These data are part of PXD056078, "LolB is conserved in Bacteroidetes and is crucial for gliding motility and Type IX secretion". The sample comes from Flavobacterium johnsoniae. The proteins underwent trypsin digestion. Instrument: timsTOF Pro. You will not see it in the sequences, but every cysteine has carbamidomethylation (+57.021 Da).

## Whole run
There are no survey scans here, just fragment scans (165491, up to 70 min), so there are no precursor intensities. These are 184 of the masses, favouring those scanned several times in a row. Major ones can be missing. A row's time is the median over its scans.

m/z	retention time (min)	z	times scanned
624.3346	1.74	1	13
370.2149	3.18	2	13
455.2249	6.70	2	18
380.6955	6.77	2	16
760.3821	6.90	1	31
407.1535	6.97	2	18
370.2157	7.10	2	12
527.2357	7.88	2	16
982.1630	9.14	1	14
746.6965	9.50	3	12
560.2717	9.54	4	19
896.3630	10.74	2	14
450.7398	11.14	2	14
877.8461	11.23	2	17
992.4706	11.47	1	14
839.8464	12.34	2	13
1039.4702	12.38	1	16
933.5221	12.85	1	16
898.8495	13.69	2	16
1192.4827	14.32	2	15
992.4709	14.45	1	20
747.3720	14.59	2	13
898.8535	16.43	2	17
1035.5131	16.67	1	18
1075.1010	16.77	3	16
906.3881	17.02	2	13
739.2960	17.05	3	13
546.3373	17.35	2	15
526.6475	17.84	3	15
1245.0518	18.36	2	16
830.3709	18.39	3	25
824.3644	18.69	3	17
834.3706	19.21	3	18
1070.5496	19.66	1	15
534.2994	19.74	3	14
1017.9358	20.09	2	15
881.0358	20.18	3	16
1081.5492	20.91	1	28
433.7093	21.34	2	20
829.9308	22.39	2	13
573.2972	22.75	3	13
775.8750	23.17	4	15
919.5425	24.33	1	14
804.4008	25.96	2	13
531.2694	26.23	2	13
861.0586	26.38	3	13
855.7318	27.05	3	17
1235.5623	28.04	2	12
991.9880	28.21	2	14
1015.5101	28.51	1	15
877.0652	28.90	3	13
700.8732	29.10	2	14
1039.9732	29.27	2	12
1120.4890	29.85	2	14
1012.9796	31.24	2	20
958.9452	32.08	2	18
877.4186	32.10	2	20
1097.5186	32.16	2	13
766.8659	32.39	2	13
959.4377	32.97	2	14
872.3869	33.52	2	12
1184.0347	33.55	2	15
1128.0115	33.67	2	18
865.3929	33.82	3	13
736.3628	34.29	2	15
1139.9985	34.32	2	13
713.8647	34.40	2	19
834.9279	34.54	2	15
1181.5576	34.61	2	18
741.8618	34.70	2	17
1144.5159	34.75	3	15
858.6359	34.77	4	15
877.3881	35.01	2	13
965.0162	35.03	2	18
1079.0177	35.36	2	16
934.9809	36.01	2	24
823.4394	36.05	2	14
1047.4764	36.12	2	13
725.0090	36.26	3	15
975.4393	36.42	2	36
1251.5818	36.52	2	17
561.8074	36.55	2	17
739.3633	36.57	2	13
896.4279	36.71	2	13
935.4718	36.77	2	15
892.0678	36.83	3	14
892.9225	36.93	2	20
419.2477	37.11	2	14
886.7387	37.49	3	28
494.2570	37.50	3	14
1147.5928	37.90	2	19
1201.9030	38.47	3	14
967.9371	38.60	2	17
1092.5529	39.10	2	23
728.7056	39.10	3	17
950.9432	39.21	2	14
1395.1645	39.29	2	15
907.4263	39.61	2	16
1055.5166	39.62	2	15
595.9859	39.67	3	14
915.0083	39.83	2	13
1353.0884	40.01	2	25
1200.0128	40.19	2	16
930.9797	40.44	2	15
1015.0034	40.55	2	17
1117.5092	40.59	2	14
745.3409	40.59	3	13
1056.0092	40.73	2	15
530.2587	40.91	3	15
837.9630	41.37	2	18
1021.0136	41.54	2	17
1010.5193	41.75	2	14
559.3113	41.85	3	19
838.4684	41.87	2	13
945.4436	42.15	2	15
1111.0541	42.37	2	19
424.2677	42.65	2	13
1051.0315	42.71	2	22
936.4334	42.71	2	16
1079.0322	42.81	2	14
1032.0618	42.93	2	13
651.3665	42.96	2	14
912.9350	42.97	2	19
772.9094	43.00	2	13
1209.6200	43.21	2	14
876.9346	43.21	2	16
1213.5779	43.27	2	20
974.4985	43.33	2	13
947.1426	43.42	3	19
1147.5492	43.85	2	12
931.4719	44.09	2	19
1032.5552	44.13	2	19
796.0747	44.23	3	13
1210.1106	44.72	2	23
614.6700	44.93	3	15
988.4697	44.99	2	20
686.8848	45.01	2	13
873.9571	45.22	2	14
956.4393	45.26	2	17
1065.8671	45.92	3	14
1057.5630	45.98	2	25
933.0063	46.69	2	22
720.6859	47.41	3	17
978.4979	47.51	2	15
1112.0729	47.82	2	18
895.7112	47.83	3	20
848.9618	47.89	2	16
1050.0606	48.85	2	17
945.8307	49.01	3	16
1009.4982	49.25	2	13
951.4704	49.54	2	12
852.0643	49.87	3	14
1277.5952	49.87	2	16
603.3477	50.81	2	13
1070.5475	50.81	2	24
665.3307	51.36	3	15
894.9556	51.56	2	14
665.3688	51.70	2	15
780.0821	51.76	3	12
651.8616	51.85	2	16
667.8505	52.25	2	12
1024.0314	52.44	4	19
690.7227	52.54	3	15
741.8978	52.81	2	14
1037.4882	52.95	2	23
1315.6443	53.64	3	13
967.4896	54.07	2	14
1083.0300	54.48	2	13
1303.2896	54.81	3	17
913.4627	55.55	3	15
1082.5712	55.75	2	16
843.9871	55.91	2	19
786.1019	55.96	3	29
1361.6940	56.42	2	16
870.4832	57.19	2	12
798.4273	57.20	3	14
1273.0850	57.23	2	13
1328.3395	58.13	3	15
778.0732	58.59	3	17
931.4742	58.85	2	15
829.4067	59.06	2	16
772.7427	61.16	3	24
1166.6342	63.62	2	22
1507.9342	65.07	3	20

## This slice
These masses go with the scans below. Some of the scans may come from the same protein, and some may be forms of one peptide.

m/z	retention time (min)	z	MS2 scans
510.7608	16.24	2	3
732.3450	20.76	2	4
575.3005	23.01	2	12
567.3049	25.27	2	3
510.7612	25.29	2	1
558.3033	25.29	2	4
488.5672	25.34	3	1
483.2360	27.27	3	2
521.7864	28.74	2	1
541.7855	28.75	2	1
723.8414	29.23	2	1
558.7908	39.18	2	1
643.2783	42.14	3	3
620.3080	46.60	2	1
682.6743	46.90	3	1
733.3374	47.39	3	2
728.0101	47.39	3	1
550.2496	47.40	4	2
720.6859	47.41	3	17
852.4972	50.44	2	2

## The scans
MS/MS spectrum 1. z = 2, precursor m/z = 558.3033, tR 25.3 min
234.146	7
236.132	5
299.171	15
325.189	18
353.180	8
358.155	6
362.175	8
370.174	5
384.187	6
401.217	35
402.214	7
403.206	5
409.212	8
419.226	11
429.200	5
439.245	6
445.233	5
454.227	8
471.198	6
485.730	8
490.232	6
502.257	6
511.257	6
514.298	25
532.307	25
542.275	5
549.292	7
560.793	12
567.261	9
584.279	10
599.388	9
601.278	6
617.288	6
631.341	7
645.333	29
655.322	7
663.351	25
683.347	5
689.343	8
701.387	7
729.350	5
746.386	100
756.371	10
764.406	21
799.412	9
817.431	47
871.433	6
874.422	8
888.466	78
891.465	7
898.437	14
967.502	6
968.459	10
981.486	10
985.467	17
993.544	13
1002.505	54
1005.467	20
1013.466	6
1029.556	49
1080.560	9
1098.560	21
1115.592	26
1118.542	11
Sequence: INAAT[-18.0106]MIGQSK - low, 50%; INAATMIGQS[-18.0106]K - very low, 30%; something unlisted - very low, 20%
These differ only in where the modification sits.
Ions assigned, assuming the first: 234.15 is y2 | 299.17 is b3 | 353.18 is b4-NH3 | 401.22 is y4-H2O | 409.21 is y8^2+ | 419.23 is y4 | 514.30 is y5-H2O | 532.31 is y5 | 549.29 is precursor-H2O^2+ | 567.26 is b6-NH3 | 584.28 is b6 | 645.33 is y6-H2O | 663.35 is y6 | 729.35 is y7-NH3 | 746.39 is y7 | 799.41 is y8-H2O | 817.43 is y8 | 871.43 is y9-NH3 | 888.47 is y9 | 985.47 is y10-NH3 | 1002.51 is y10 | 1115.59 is precursor

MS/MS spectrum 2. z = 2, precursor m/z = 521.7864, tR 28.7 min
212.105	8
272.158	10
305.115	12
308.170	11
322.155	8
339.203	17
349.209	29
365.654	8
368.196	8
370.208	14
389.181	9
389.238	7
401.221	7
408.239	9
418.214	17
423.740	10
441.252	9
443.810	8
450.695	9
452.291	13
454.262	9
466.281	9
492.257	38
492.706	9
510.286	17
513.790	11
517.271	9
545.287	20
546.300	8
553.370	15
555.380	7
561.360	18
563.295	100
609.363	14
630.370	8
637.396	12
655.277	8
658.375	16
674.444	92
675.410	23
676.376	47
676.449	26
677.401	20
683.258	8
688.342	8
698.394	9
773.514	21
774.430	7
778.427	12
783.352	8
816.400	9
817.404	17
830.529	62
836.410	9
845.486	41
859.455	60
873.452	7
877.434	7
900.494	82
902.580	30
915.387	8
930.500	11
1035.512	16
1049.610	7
Sequence: AAE[-18.0106]LIAGPYR - low, 40%; something unlisted - low, 60%
Ions assigned: 339.20 is int IAGP | 389.18 is int AGPY | 418.21 is y3-NH3 | 492.26 is y4 | 563.30 is y5 | 676.38 is y6 | 900.49 is y8

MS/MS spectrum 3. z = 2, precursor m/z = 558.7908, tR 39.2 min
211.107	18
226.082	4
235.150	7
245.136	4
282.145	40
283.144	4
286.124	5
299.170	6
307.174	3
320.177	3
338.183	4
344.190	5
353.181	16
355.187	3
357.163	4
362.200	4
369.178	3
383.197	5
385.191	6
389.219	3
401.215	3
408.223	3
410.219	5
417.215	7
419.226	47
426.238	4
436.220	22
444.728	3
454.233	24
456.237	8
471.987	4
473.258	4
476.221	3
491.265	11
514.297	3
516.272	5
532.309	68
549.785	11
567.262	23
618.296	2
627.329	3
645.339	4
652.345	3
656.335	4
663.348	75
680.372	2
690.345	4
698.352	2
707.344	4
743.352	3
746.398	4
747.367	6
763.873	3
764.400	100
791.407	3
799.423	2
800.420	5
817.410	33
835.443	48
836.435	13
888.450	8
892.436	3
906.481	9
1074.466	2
Sequence: IN[-17.0265]AATMIGQSK - medium, 75%; something unlisted - very low, 25%
Ions assigned: 211.11 is b2 | 282.15 is b3 | 299.17 is int IGQ | 344.19 is y3-H2O | 353.18 is b4 | 362.20 is y3 | 401.22 is y4-H2O | 417.22 is int ATMI | 419.23 is y4 | 426.24 is a5 | 436.22 is b5-H2O | 444.73 is y9-H2O^2+ | 454.23 is b5 | 514.30 is y5-H2O | 532.31 is y5 | 549.79 is precursor-H2O^2+ | 567.26 is b6-H2O | 645.34 is y6-H2O | 663.35 is y6 | 698.35 is b7 | 746.40 is y7-H2O | 747.37 is y7-NH3 | 764.40 is y7 | 817.41 is y8-H2O | 835.44 is y8 | 888.45 is y9-H2O | 906.48 is y9

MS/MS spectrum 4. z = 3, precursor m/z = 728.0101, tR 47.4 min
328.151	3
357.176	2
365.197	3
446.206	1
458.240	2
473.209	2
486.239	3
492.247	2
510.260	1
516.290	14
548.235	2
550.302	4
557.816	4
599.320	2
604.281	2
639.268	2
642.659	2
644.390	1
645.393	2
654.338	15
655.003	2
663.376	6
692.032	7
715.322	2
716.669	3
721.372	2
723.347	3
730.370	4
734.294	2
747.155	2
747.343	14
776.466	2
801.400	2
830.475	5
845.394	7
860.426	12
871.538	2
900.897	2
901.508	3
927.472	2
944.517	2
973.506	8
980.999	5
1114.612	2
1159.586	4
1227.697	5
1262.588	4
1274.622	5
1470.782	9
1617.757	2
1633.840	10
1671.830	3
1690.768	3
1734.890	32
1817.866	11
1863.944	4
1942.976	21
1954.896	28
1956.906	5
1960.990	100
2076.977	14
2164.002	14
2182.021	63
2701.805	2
Sequence: NIHQAEIDSSCELIDFLR and a sodium ion in place of a proton (+21.982 Da), position not fixed by the fragments - low, 40%; something unlisted - low, 60%
Ions assigned: 365.20 is b3 | 550.30 is y4 | 639.27 is b11^2+ | 663.38 is y5 | 715.32 is b6 | 776.47 is y6 | 845.39 is y14^2+ | 900.90 is y15-NH3^2+ | 1817.87 is y15 | 1954.90 is y16

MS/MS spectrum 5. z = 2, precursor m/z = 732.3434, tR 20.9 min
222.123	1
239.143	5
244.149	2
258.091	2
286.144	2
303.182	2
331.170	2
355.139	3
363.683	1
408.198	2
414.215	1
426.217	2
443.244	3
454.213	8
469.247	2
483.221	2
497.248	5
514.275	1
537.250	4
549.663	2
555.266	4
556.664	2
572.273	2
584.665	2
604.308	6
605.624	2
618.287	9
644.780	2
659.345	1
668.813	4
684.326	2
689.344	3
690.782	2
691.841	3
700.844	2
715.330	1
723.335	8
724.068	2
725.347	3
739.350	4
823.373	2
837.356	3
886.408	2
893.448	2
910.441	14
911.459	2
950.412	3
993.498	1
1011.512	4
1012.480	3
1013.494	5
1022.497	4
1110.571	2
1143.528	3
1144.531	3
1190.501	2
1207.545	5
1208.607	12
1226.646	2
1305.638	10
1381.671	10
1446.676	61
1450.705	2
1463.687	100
Sequence: QKWANM[+15.9949]AWEQR - fairly high, 90%
Ions assigned: 303.18 is y2 | 414.22 is y3-H2O | 426.22 is b3-NH3 | 443.24 is b3 | 497.25 is b4-NH3 | 514.28 is b4 | 689.34 is y5 | 723.34 is precursor-H2O^2+ | 950.41 is y7 | 1143.53 is b9-H2O | 1144.53 is b9-H2O isotope | 1190.50 is y9-NH3 | 1207.55 is y9

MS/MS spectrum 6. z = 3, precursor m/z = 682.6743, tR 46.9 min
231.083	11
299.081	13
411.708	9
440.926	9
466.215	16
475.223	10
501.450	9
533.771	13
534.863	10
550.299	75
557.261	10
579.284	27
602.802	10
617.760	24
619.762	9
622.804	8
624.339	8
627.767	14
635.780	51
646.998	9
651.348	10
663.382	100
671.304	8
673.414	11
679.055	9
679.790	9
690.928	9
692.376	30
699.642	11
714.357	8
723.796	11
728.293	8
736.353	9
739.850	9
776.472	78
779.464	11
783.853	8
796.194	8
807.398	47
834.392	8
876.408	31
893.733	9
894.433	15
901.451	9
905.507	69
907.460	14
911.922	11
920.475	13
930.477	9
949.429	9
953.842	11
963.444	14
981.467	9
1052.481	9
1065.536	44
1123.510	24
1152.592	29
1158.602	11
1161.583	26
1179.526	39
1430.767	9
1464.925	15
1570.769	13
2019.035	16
Sequence: IHQAEIDSSCELIDFLR - high, 99%
Ions assigned: 550.30 is y4 | 579.28 is b5 | 635.78 is b11^2+ | 663.38 is y5 | 692.38 is b6 | 739.85 is b13-H2O^2+ | 776.47 is y6 | 807.40 is b7 | 834.39 is y14^2+ | 876.41 is b8-H2O | 894.43 is b8 | 905.51 is y7 | 963.44 is b9-H2O | 981.47 is b9 | 1065.54 is y8 | 1152.59 is y9

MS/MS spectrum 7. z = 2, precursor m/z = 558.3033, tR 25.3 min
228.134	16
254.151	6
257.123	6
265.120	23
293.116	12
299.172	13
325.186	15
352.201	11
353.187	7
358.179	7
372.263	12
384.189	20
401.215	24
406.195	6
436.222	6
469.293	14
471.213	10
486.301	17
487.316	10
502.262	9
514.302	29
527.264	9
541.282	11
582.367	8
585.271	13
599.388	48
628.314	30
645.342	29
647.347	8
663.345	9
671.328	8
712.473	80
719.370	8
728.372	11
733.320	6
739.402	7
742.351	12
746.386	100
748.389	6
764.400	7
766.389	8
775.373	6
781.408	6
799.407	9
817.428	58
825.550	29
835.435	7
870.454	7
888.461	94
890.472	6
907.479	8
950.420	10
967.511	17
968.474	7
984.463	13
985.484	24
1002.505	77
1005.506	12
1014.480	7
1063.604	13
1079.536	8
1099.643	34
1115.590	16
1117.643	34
Sequence: no peptide assigned

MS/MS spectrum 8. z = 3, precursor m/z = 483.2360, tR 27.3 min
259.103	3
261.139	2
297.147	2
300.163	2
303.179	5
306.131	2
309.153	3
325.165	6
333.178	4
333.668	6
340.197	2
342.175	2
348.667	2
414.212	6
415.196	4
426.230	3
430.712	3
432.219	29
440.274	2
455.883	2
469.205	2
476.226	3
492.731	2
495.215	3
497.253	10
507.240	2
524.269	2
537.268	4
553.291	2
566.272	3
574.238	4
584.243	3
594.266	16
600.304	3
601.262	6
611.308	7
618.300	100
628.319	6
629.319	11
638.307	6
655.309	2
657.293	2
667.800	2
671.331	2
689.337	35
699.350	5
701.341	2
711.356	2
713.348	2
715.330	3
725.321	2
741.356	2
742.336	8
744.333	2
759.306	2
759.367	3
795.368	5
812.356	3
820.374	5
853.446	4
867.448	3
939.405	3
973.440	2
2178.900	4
Sequence: QKWANMAWEQR - high, 99%
Ions assigned: 303.18 is y2 | 414.21 is y3-H2O | 415.20 is y3-NH3 | 432.22 is y3 | 497.25 is b4-NH3 | 601.26 is y4-NH3 | 618.30 is y4 | 628.32 is b5 | 671.33 is y5-H2O | 689.34 is y5 | 741.36 is b6-H2O | 742.34 is b6-NH3 | 759.37 is b6 | 820.37 is y6

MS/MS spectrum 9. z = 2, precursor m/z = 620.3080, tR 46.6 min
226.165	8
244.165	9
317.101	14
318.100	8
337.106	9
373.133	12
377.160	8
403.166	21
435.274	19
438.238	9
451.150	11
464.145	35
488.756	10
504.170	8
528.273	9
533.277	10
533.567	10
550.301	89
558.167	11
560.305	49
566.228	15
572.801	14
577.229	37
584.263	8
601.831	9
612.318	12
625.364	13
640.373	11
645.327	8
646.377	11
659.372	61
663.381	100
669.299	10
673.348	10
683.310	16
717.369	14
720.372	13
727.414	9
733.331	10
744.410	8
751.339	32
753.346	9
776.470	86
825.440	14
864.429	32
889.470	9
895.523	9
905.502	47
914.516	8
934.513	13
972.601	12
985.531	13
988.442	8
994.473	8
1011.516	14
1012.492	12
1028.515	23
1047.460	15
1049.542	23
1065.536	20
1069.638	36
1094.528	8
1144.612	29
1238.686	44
Against scan 6, the neutral mass is about 806.40 Da lighter. The peaks in common include that scan's y4, y5, y6, y7 and y8.
Sequence: SSCELIDFLR - high, 99%
Ions assigned: 403.17 is int CEL | 435.27 is y3 | 464.15 is b4 | 533.28 is y8^2+ | 550.30 is y4 | 577.23 is b5 | 663.38 is y5 | 776.47 is y6 | 905.50 is y7 | 1065.54 is y8

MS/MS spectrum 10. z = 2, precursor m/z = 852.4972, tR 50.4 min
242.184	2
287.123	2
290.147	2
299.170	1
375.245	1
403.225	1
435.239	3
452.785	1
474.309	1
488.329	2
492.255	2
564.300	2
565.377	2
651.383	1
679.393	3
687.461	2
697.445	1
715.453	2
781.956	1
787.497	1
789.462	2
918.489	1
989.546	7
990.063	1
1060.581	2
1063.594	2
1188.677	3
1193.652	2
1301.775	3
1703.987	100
Sequence: AAIFLKAAELIAGPYR - high, 99%
Ions assigned: 435.24 is y3 | 492.26 is y4 | 651.38 is y12^2+ | 687.46 is a7 | 697.45 is b7-H2O | 715.45 is b7 | 789.46 is y7 | 989.55 is y9 | 1060.58 is y10 | 1188.68 is y11 | 1301.78 is y12 | 1703.99 is precursor

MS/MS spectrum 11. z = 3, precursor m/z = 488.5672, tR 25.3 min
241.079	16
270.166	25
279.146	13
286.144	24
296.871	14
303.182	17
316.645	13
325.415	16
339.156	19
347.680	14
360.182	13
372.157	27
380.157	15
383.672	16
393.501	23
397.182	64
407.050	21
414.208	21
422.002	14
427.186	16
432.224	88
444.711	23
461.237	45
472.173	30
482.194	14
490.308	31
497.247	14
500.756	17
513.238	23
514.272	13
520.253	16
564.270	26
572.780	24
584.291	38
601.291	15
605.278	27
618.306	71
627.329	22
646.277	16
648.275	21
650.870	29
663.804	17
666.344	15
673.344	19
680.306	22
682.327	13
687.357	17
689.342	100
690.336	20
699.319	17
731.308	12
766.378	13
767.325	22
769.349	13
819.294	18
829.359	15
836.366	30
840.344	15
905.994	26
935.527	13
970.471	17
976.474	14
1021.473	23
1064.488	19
The same neutral mass as scan 5, in a different charge state, but 4 min later. The peaks in common include that scan's b4, y2 and y5.
Sequence: QKWANM[+15.9949]AWEQR - high, 99%
Ions assigned: 303.18 is y2 | 414.21 is y3-H2O | 432.22 is y3 | 497.25 is b4-NH3 | 514.27 is b4 | 618.31 is y4 | 689.34 is y5 | 829.36 is b7-NH3 | 836.37 is y6 | 1021.47 is y8

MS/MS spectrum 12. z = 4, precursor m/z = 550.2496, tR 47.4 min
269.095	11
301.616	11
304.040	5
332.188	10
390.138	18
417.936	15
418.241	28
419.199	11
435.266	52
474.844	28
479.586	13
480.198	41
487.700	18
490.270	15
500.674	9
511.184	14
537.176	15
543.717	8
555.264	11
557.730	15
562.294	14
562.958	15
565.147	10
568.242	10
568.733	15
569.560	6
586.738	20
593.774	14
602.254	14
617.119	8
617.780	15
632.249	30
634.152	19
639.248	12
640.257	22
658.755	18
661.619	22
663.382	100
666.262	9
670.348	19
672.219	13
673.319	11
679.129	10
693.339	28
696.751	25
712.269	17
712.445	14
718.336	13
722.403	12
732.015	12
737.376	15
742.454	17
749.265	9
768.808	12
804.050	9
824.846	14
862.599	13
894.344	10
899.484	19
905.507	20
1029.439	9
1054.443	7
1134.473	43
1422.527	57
Sequence: NIHQAEIDSSCELIDFLR and a calcium ion in place of two protons (+37.947 Da), position not fixed by the fragments - low, 40%; something unlisted - low, 60%
Ions assigned: 418.24 is y3-NH3 | 435.27 is y3 | 480.20 is b8^2+ | 663.38 is y5 | 693.34 is b6 | 824.85 is b14^2+ | 905.51 is y7 | 1422.53 is b12

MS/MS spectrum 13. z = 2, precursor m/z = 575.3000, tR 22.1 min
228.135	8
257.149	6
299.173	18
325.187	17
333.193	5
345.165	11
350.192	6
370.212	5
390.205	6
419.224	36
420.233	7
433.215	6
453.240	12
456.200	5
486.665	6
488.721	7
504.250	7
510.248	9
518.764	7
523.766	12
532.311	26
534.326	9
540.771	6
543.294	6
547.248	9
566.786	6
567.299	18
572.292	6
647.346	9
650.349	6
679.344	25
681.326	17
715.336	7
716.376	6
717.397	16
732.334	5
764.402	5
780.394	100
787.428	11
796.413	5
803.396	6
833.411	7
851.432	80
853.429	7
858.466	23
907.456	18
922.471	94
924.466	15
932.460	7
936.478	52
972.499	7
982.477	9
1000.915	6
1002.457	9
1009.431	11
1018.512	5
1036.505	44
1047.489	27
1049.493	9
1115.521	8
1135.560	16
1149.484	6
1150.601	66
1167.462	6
Sequence: INAATM[+15.9949]IGQSK - high, 99%
Ions assigned: 228.14 is b2 | 299.17 is b3 | 370.21 is b4 | 419.22 is y4 | 433.22 is int ATM[+15.9949]I | 510.25 is y10-NH3^2+ | 518.76 is y10^2+ | 532.31 is y5 | 566.79 is precursor-NH3^2+ | 679.34 is y6 | 780.39 is y7 | 787.43 is y8-CH4SO | 833.41 is y8-H2O | 851.43 is y8 | 858.47 is y9-CH4SO | 922.47 is y9 | 1018.51 is y10-H2O | 1036.51 is y10

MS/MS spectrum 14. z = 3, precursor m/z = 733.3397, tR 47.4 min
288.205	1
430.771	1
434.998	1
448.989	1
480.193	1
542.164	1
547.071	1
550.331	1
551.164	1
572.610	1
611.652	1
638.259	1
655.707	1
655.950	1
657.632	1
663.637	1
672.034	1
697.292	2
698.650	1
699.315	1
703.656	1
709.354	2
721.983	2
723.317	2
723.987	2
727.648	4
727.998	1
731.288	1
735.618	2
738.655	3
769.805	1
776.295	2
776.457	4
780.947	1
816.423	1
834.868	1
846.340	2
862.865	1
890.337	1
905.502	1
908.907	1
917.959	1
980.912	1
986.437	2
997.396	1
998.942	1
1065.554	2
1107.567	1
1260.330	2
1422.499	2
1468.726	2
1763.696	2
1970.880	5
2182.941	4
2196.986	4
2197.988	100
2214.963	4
Sequence: NIHQAEIDSSCELIDFLR and a calcium ion in place of two protons (+37.947 Da), position not fixed by the fragments - low, 40%; something unlisted - low, 60%
Ions assigned: 288.21 is y2 | 480.19 is b8^2+ | 727.65 is precursor-NH3^3+ | 731.29 is b6 | 776.46 is y6 | 905.50 is y7 | 908.91 is y15-NH3^2+ | 1065.55 is y8 | 1422.50 is b12 | 1763.70 is b15 | 1970.88 is y16

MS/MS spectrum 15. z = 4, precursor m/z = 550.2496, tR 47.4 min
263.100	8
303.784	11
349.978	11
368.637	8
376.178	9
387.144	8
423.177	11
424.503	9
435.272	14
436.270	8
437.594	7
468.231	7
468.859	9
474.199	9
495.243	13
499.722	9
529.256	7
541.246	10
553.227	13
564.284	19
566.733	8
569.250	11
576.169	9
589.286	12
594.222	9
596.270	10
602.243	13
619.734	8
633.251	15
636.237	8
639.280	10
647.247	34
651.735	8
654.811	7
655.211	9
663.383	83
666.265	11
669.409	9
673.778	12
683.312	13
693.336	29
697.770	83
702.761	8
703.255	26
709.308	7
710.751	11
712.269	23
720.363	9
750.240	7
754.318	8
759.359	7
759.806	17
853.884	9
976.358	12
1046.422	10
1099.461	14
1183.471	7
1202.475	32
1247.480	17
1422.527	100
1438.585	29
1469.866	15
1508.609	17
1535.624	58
Sequence: NIHQAEIDSSCELIDFLR + a calcium ion in place of two protons (+37.947 Da) (site open) - low, 40%; something unlisted - low, 60%
Ions assigned: 435.27 is y3 | 564.28 is b5 | 647.25 is b11^2+ | 663.38 is y5 | 693.34 is b6 | 702.76 is b12-H2O^2+ | 703.26 is b12-NH3^2+ | 1046.42 is b9 | 1422.53 is b12 | 1535.62 is b13

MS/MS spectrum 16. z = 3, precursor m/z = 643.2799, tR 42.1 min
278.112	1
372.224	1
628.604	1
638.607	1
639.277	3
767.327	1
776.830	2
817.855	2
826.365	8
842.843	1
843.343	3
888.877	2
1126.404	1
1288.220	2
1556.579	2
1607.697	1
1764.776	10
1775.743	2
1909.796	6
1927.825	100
Sequence: unknown

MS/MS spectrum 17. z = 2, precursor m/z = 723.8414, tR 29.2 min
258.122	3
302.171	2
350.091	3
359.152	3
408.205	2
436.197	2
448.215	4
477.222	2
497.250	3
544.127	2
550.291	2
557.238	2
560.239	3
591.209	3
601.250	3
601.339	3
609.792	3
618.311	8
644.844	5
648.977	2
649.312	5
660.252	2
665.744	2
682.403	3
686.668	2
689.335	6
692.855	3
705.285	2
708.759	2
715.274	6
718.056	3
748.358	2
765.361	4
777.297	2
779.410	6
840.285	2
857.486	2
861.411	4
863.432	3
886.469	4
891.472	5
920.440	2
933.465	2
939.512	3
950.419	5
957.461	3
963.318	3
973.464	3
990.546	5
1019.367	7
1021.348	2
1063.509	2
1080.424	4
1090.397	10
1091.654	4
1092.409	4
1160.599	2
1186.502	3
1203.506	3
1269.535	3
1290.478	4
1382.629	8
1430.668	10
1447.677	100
Against scan 11, the neutral mass is about 17.01 Da lighter. Recurring here: that scan's y4 and y5. Moved by the same mass: that scan's b4 to 497.25.
Sequence: [-17.0265]-QKWANM[+15.9949]AWEQR - fairly high, 90%
Ions assigned: 408.21 is b3-H2O | 497.25 is b4 | 618.31 is y4 | 689.34 is y5 | 950.42 is y7

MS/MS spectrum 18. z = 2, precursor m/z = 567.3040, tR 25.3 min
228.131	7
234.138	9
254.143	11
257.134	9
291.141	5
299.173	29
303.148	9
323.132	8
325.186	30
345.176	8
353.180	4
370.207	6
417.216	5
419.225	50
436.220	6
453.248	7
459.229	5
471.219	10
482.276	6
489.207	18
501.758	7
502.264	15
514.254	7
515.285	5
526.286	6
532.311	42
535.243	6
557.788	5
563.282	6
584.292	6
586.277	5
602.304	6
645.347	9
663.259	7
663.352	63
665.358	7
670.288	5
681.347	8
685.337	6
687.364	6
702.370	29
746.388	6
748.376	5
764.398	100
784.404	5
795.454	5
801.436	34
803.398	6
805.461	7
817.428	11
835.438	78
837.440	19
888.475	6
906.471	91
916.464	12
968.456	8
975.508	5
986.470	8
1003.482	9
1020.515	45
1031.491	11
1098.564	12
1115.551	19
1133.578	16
Against scan 13, the neutral mass is about 15.99 Da lighter. The peaks in common include that scan's b2, b3, b4, y4 and y5. Shifted by that mass: scan 13's y6 to 663.35, y7 to 764.40, y8 to 835.44, y9 to 906.47, y10 to 1020.52.
Sequence: INAATMIGQSK - high, 99%
Ions assigned: 228.13 is b2 | 299.17 is b3 | 345.18 is y3-NH3 | 353.18 is b4-NH3 | 370.21 is b4 | 417.22 is int ATMI | 419.23 is y4 | 453.25 is b5-H2O | 501.76 is y10-H2O^2+ | 515.29 is y5-NH3 | 532.31 is y5 | 584.29 is b6-H2O | 602.30 is b6 | 645.35 is y6-H2O | 663.35 is y6 | 746.39 is y7-H2O | 764.40 is y7 | 817.43 is y8-H2O | 835.44 is y8 | 888.48 is y9-H2O | 906.47 is y9 | 1003.48 is y10-NH3 | 1020.52 is y10

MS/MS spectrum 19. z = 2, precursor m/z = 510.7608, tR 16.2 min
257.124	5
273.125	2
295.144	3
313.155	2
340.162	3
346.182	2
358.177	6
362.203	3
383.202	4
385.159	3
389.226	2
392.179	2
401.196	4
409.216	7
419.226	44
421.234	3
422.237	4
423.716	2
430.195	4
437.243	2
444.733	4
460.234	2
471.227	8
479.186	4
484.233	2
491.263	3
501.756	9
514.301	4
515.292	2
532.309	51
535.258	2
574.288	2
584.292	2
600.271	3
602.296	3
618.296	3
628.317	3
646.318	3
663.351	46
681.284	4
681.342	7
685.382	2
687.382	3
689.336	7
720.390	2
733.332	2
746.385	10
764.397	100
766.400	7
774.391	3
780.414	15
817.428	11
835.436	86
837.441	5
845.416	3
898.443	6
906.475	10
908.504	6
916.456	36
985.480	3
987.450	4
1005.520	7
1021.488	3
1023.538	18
Relative to scan 18, the neutral mass is about 113.09 Da lighter. Shared peaks include scan 18's y4, y5, y6, y7, y8 and y9. Moved by the same mass: scan 18's b4 to 257.12 (b3 here).
Sequence: NAATMIGQSK - high, 99%
Ions assigned: 257.12 is b3 | 340.16 is b4-H2O | 346.18 is int TMI | 358.18 is b4 | 362.20 is y3 | 409.22 is y8-H2O^2+ | 419.23 is y4 | 444.73 is y9-H2O^2+ | 501.76 is precursor-H2O^2+ | 514.30 is y5-H2O | 532.31 is y5 | 584.29 is b6-H2O | 602.30 is b6 | 646.32 is y6-NH3 | 663.35 is y6 | 746.39 is y7-H2O | 764.40 is y7 | 817.43 is y8-H2O | 835.44 is y8 | 906.48 is y9

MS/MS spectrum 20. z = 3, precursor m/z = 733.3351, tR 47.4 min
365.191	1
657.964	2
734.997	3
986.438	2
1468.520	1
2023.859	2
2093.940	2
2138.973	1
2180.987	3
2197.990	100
Sequence: no reliable match

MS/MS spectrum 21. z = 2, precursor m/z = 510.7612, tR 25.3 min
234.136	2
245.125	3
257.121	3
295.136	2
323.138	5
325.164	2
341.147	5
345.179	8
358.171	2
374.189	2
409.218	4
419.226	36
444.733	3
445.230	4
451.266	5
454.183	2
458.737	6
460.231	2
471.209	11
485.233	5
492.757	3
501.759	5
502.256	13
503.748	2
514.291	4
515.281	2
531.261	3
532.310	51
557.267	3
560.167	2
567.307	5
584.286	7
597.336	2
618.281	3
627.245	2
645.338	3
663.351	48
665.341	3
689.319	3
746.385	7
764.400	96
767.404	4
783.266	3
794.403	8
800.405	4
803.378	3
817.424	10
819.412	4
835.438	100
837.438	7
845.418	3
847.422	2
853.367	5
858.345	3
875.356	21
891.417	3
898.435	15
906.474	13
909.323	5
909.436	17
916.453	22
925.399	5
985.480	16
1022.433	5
The same precursor as scan 19, but 9 min later. Recurring here: that scan's b4, y4, y5, y6, y7, y8 and y9.
Sequence: NAATMIGQSK - high, 99%
Ions assigned: 341.15 is b4-NH3 | 345.18 is y3-NH3 | 358.17 is b4 | 374.19 is y7-NH3^2+ | 409.22 is y8-H2O^2+ | 419.23 is y4 | 444.73 is y9-H2O^2+ | 445.23 is y9-NH3^2+ | 501.76 is precursor-H2O^2+ | 515.28 is y5-NH3 | 532.31 is y5 | 584.29 is b6-H2O | 645.34 is y6-H2O | 663.35 is y6 | 746.39 is y7-H2O | 764.40 is y7 | 817.42 is y8-H2O | 835.44 is y8 | 906.47 is y9

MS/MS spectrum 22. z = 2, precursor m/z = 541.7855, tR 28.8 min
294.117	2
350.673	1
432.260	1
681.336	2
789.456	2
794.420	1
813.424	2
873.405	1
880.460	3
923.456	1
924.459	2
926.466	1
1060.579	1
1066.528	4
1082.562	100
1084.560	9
Sequence: AAELIAGPYR + a sodium ion in place of a proton (+21.982 Da) (site open) - low, 40%; something unlisted - low, 60%
Ions assigned: 789.46 is y7 | 923.46 is y8-NH3 | 1082.56 is precursor

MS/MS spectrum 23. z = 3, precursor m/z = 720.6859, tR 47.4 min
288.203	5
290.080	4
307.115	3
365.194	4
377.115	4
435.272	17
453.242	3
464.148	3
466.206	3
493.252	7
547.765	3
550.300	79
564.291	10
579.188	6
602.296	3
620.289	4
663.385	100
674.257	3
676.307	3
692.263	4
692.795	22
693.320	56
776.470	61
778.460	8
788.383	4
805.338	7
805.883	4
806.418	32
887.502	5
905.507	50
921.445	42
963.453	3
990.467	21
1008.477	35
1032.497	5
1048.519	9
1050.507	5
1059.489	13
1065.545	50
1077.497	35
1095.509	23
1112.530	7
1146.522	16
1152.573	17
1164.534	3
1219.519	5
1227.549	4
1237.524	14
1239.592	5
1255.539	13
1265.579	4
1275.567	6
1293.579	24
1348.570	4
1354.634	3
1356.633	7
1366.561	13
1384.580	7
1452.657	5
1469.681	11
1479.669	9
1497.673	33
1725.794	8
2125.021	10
Compared with scan 6, this peptide measures about 114.03 Da heavier. The peaks in common include that scan's y4, y5, y6, y7, y8 and y9. Moved by the same mass, divided by the ion's charge: scan 6's b6 to 806.42 (b7 here), b7 to 921.45 (b8 here), b8 to 1008.48 (b9 here), b9 to 1095.51 (b10 here), b11^2+ to 692.80 (b12^2+ here).
Sequence: NIHQAEIDSSCELIDFLR - high, 99%
Ions assigned: 288.20 is y2 | 290.08 is int CE | 365.19 is b3 | 377.12 is int SCE | 435.27 is y3 | 464.15 is int SSCE | 466.21 is int HQAE | 493.25 is b4 | 550.30 is y4 | 564.29 is b5 | 663.39 is y5 | 676.31 is b6-NH3 | 692.80 is b12^2+ | 776.47 is y6 | 805.88 is b14^2+ | 806.42 is b7 | 887.50 is y7-H2O | 905.51 is y7 | 921.45 is b8 | 990.47 is b9-H2O | 1008.48 is b9 | 1048.52 is y8-NH3 | 1065.55 is y8 | 1077.50 is b10-H2O | 1095.51 is b10 | 1152.57 is y9 | 1227.55 is a11 | 1237.52 is b11-H2O | 1255.54 is b11 | 1354.63 is y11 | 1366.56 is b12-H2O | 1384.58 is b12 | 1469.68 is a13 | 1479.67 is b13-H2O | 1497.67 is b13 | 1725.79 is b15

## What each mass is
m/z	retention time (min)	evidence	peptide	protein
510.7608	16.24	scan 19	NAATMIGQSK	L-glutamate gamma-semialdehyde dehydrogenase (A0A1M5FX64)
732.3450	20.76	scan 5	QKWANM[+15.9949]AWEQR	L-glutamate gamma-semialdehyde dehydrogenase (A0A1M5FX64)
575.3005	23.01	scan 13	INAATM[+15.9949]IGQSK	L-glutamate gamma-semialdehyde dehydrogenase (A0A1M5FX64)
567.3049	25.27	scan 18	INAATMIGQSK	L-glutamate gamma-semialdehyde dehydrogenase (A0A1M5FX64)
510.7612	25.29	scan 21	NAATMIGQSK	L-glutamate gamma-semialdehyde dehydrogenase (A0A1M5FX64)
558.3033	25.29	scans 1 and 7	INAAT[-18.0106]MIGQSK (uncertain)	L-glutamate gamma-semialdehyde dehydrogenase (A0A1M5FX64), if the peptide is right
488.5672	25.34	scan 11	QKWANM[+15.9949]AWEQR	L-glutamate gamma-semialdehyde dehydrogenase (A0A1M5FX64)
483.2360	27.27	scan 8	QKWANMAWEQR	L-glutamate gamma-semialdehyde dehydrogenase (A0A1M5FX64)
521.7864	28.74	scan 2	AAE[-18.0106]LIAGPYR (only a guess)	L-glutamate gamma-semialdehyde dehydrogenase (A0A1M5FX64), if the peptide is right
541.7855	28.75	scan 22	AAELIAGPYR and a sodium ion in place of a proton (+21.982 Da), position not fixed by the fragments (only a guess)	L-glutamate gamma-semialdehyde dehydrogenase (A0A1M5FX64), if the peptide is right
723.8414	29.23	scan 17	[-17.0265]-QKWANM[+15.9949]AWEQR	L-glutamate gamma-semialdehyde dehydrogenase (A0A1M5FX64)
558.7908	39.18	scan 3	IN[-17.0265]AATMIGQSK (uncertain)	L-glutamate gamma-semialdehyde dehydrogenase (A0A1M5FX64), if the peptide is right
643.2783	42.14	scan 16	no label	-
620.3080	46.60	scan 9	SSCELIDFLR	L-glutamate gamma-semialdehyde dehydrogenase (A0A1M5FX64)
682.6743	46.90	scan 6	IHQAEIDSSCELIDFLR	L-glutamate gamma-semialdehyde dehydrogenase (A0A1M5FX64)
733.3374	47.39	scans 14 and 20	NIHQAEIDSSCELIDFLR, carrying a calcium ion in place of two protons (+37.947 Da) at an undetermined site (only a guess)	L-glutamate gamma-semialdehyde dehydrogenase (A0A1M5FX64), if the peptide is right
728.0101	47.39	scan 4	NIHQAEIDSSCELIDFLR with a sodium ion in place of a proton (+21.982 Da); the site is not settled (only a guess)	L-glutamate gamma-semialdehyde dehydrogenase (A0A1M5FX64), if the peptide is right
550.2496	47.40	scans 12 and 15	NIHQAEIDSSCELIDFLR + a calcium ion in place of two protons (+37.947 Da) (site open) (only a guess)	L-glutamate gamma-semialdehyde dehydrogenase (A0A1M5FX64), if the peptide is right
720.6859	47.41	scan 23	NIHQAEIDSSCELIDFLR	L-glutamate gamma-semialdehyde dehydrogenase (A0A1M5FX64)
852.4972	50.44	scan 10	AAIFLKAAELIAGPYR	L-glutamate gamma-semialdehyde dehydrogenase (A0A1M5FX64)

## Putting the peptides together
- Scans 5, 6, 8, 9, 10, 11, 13, 17, 18, 19, 21 and 23: 7 peptides of L-glutamate gamma-semialdehyde dehydrogenase (SAMN05444388_101152, A0A1M5FX64). These scans cover residues 93-119 and 122-150 of its 541 residues. Scans 1, 2, 3, 4, 12, 14, 15 and 22 may belong here too.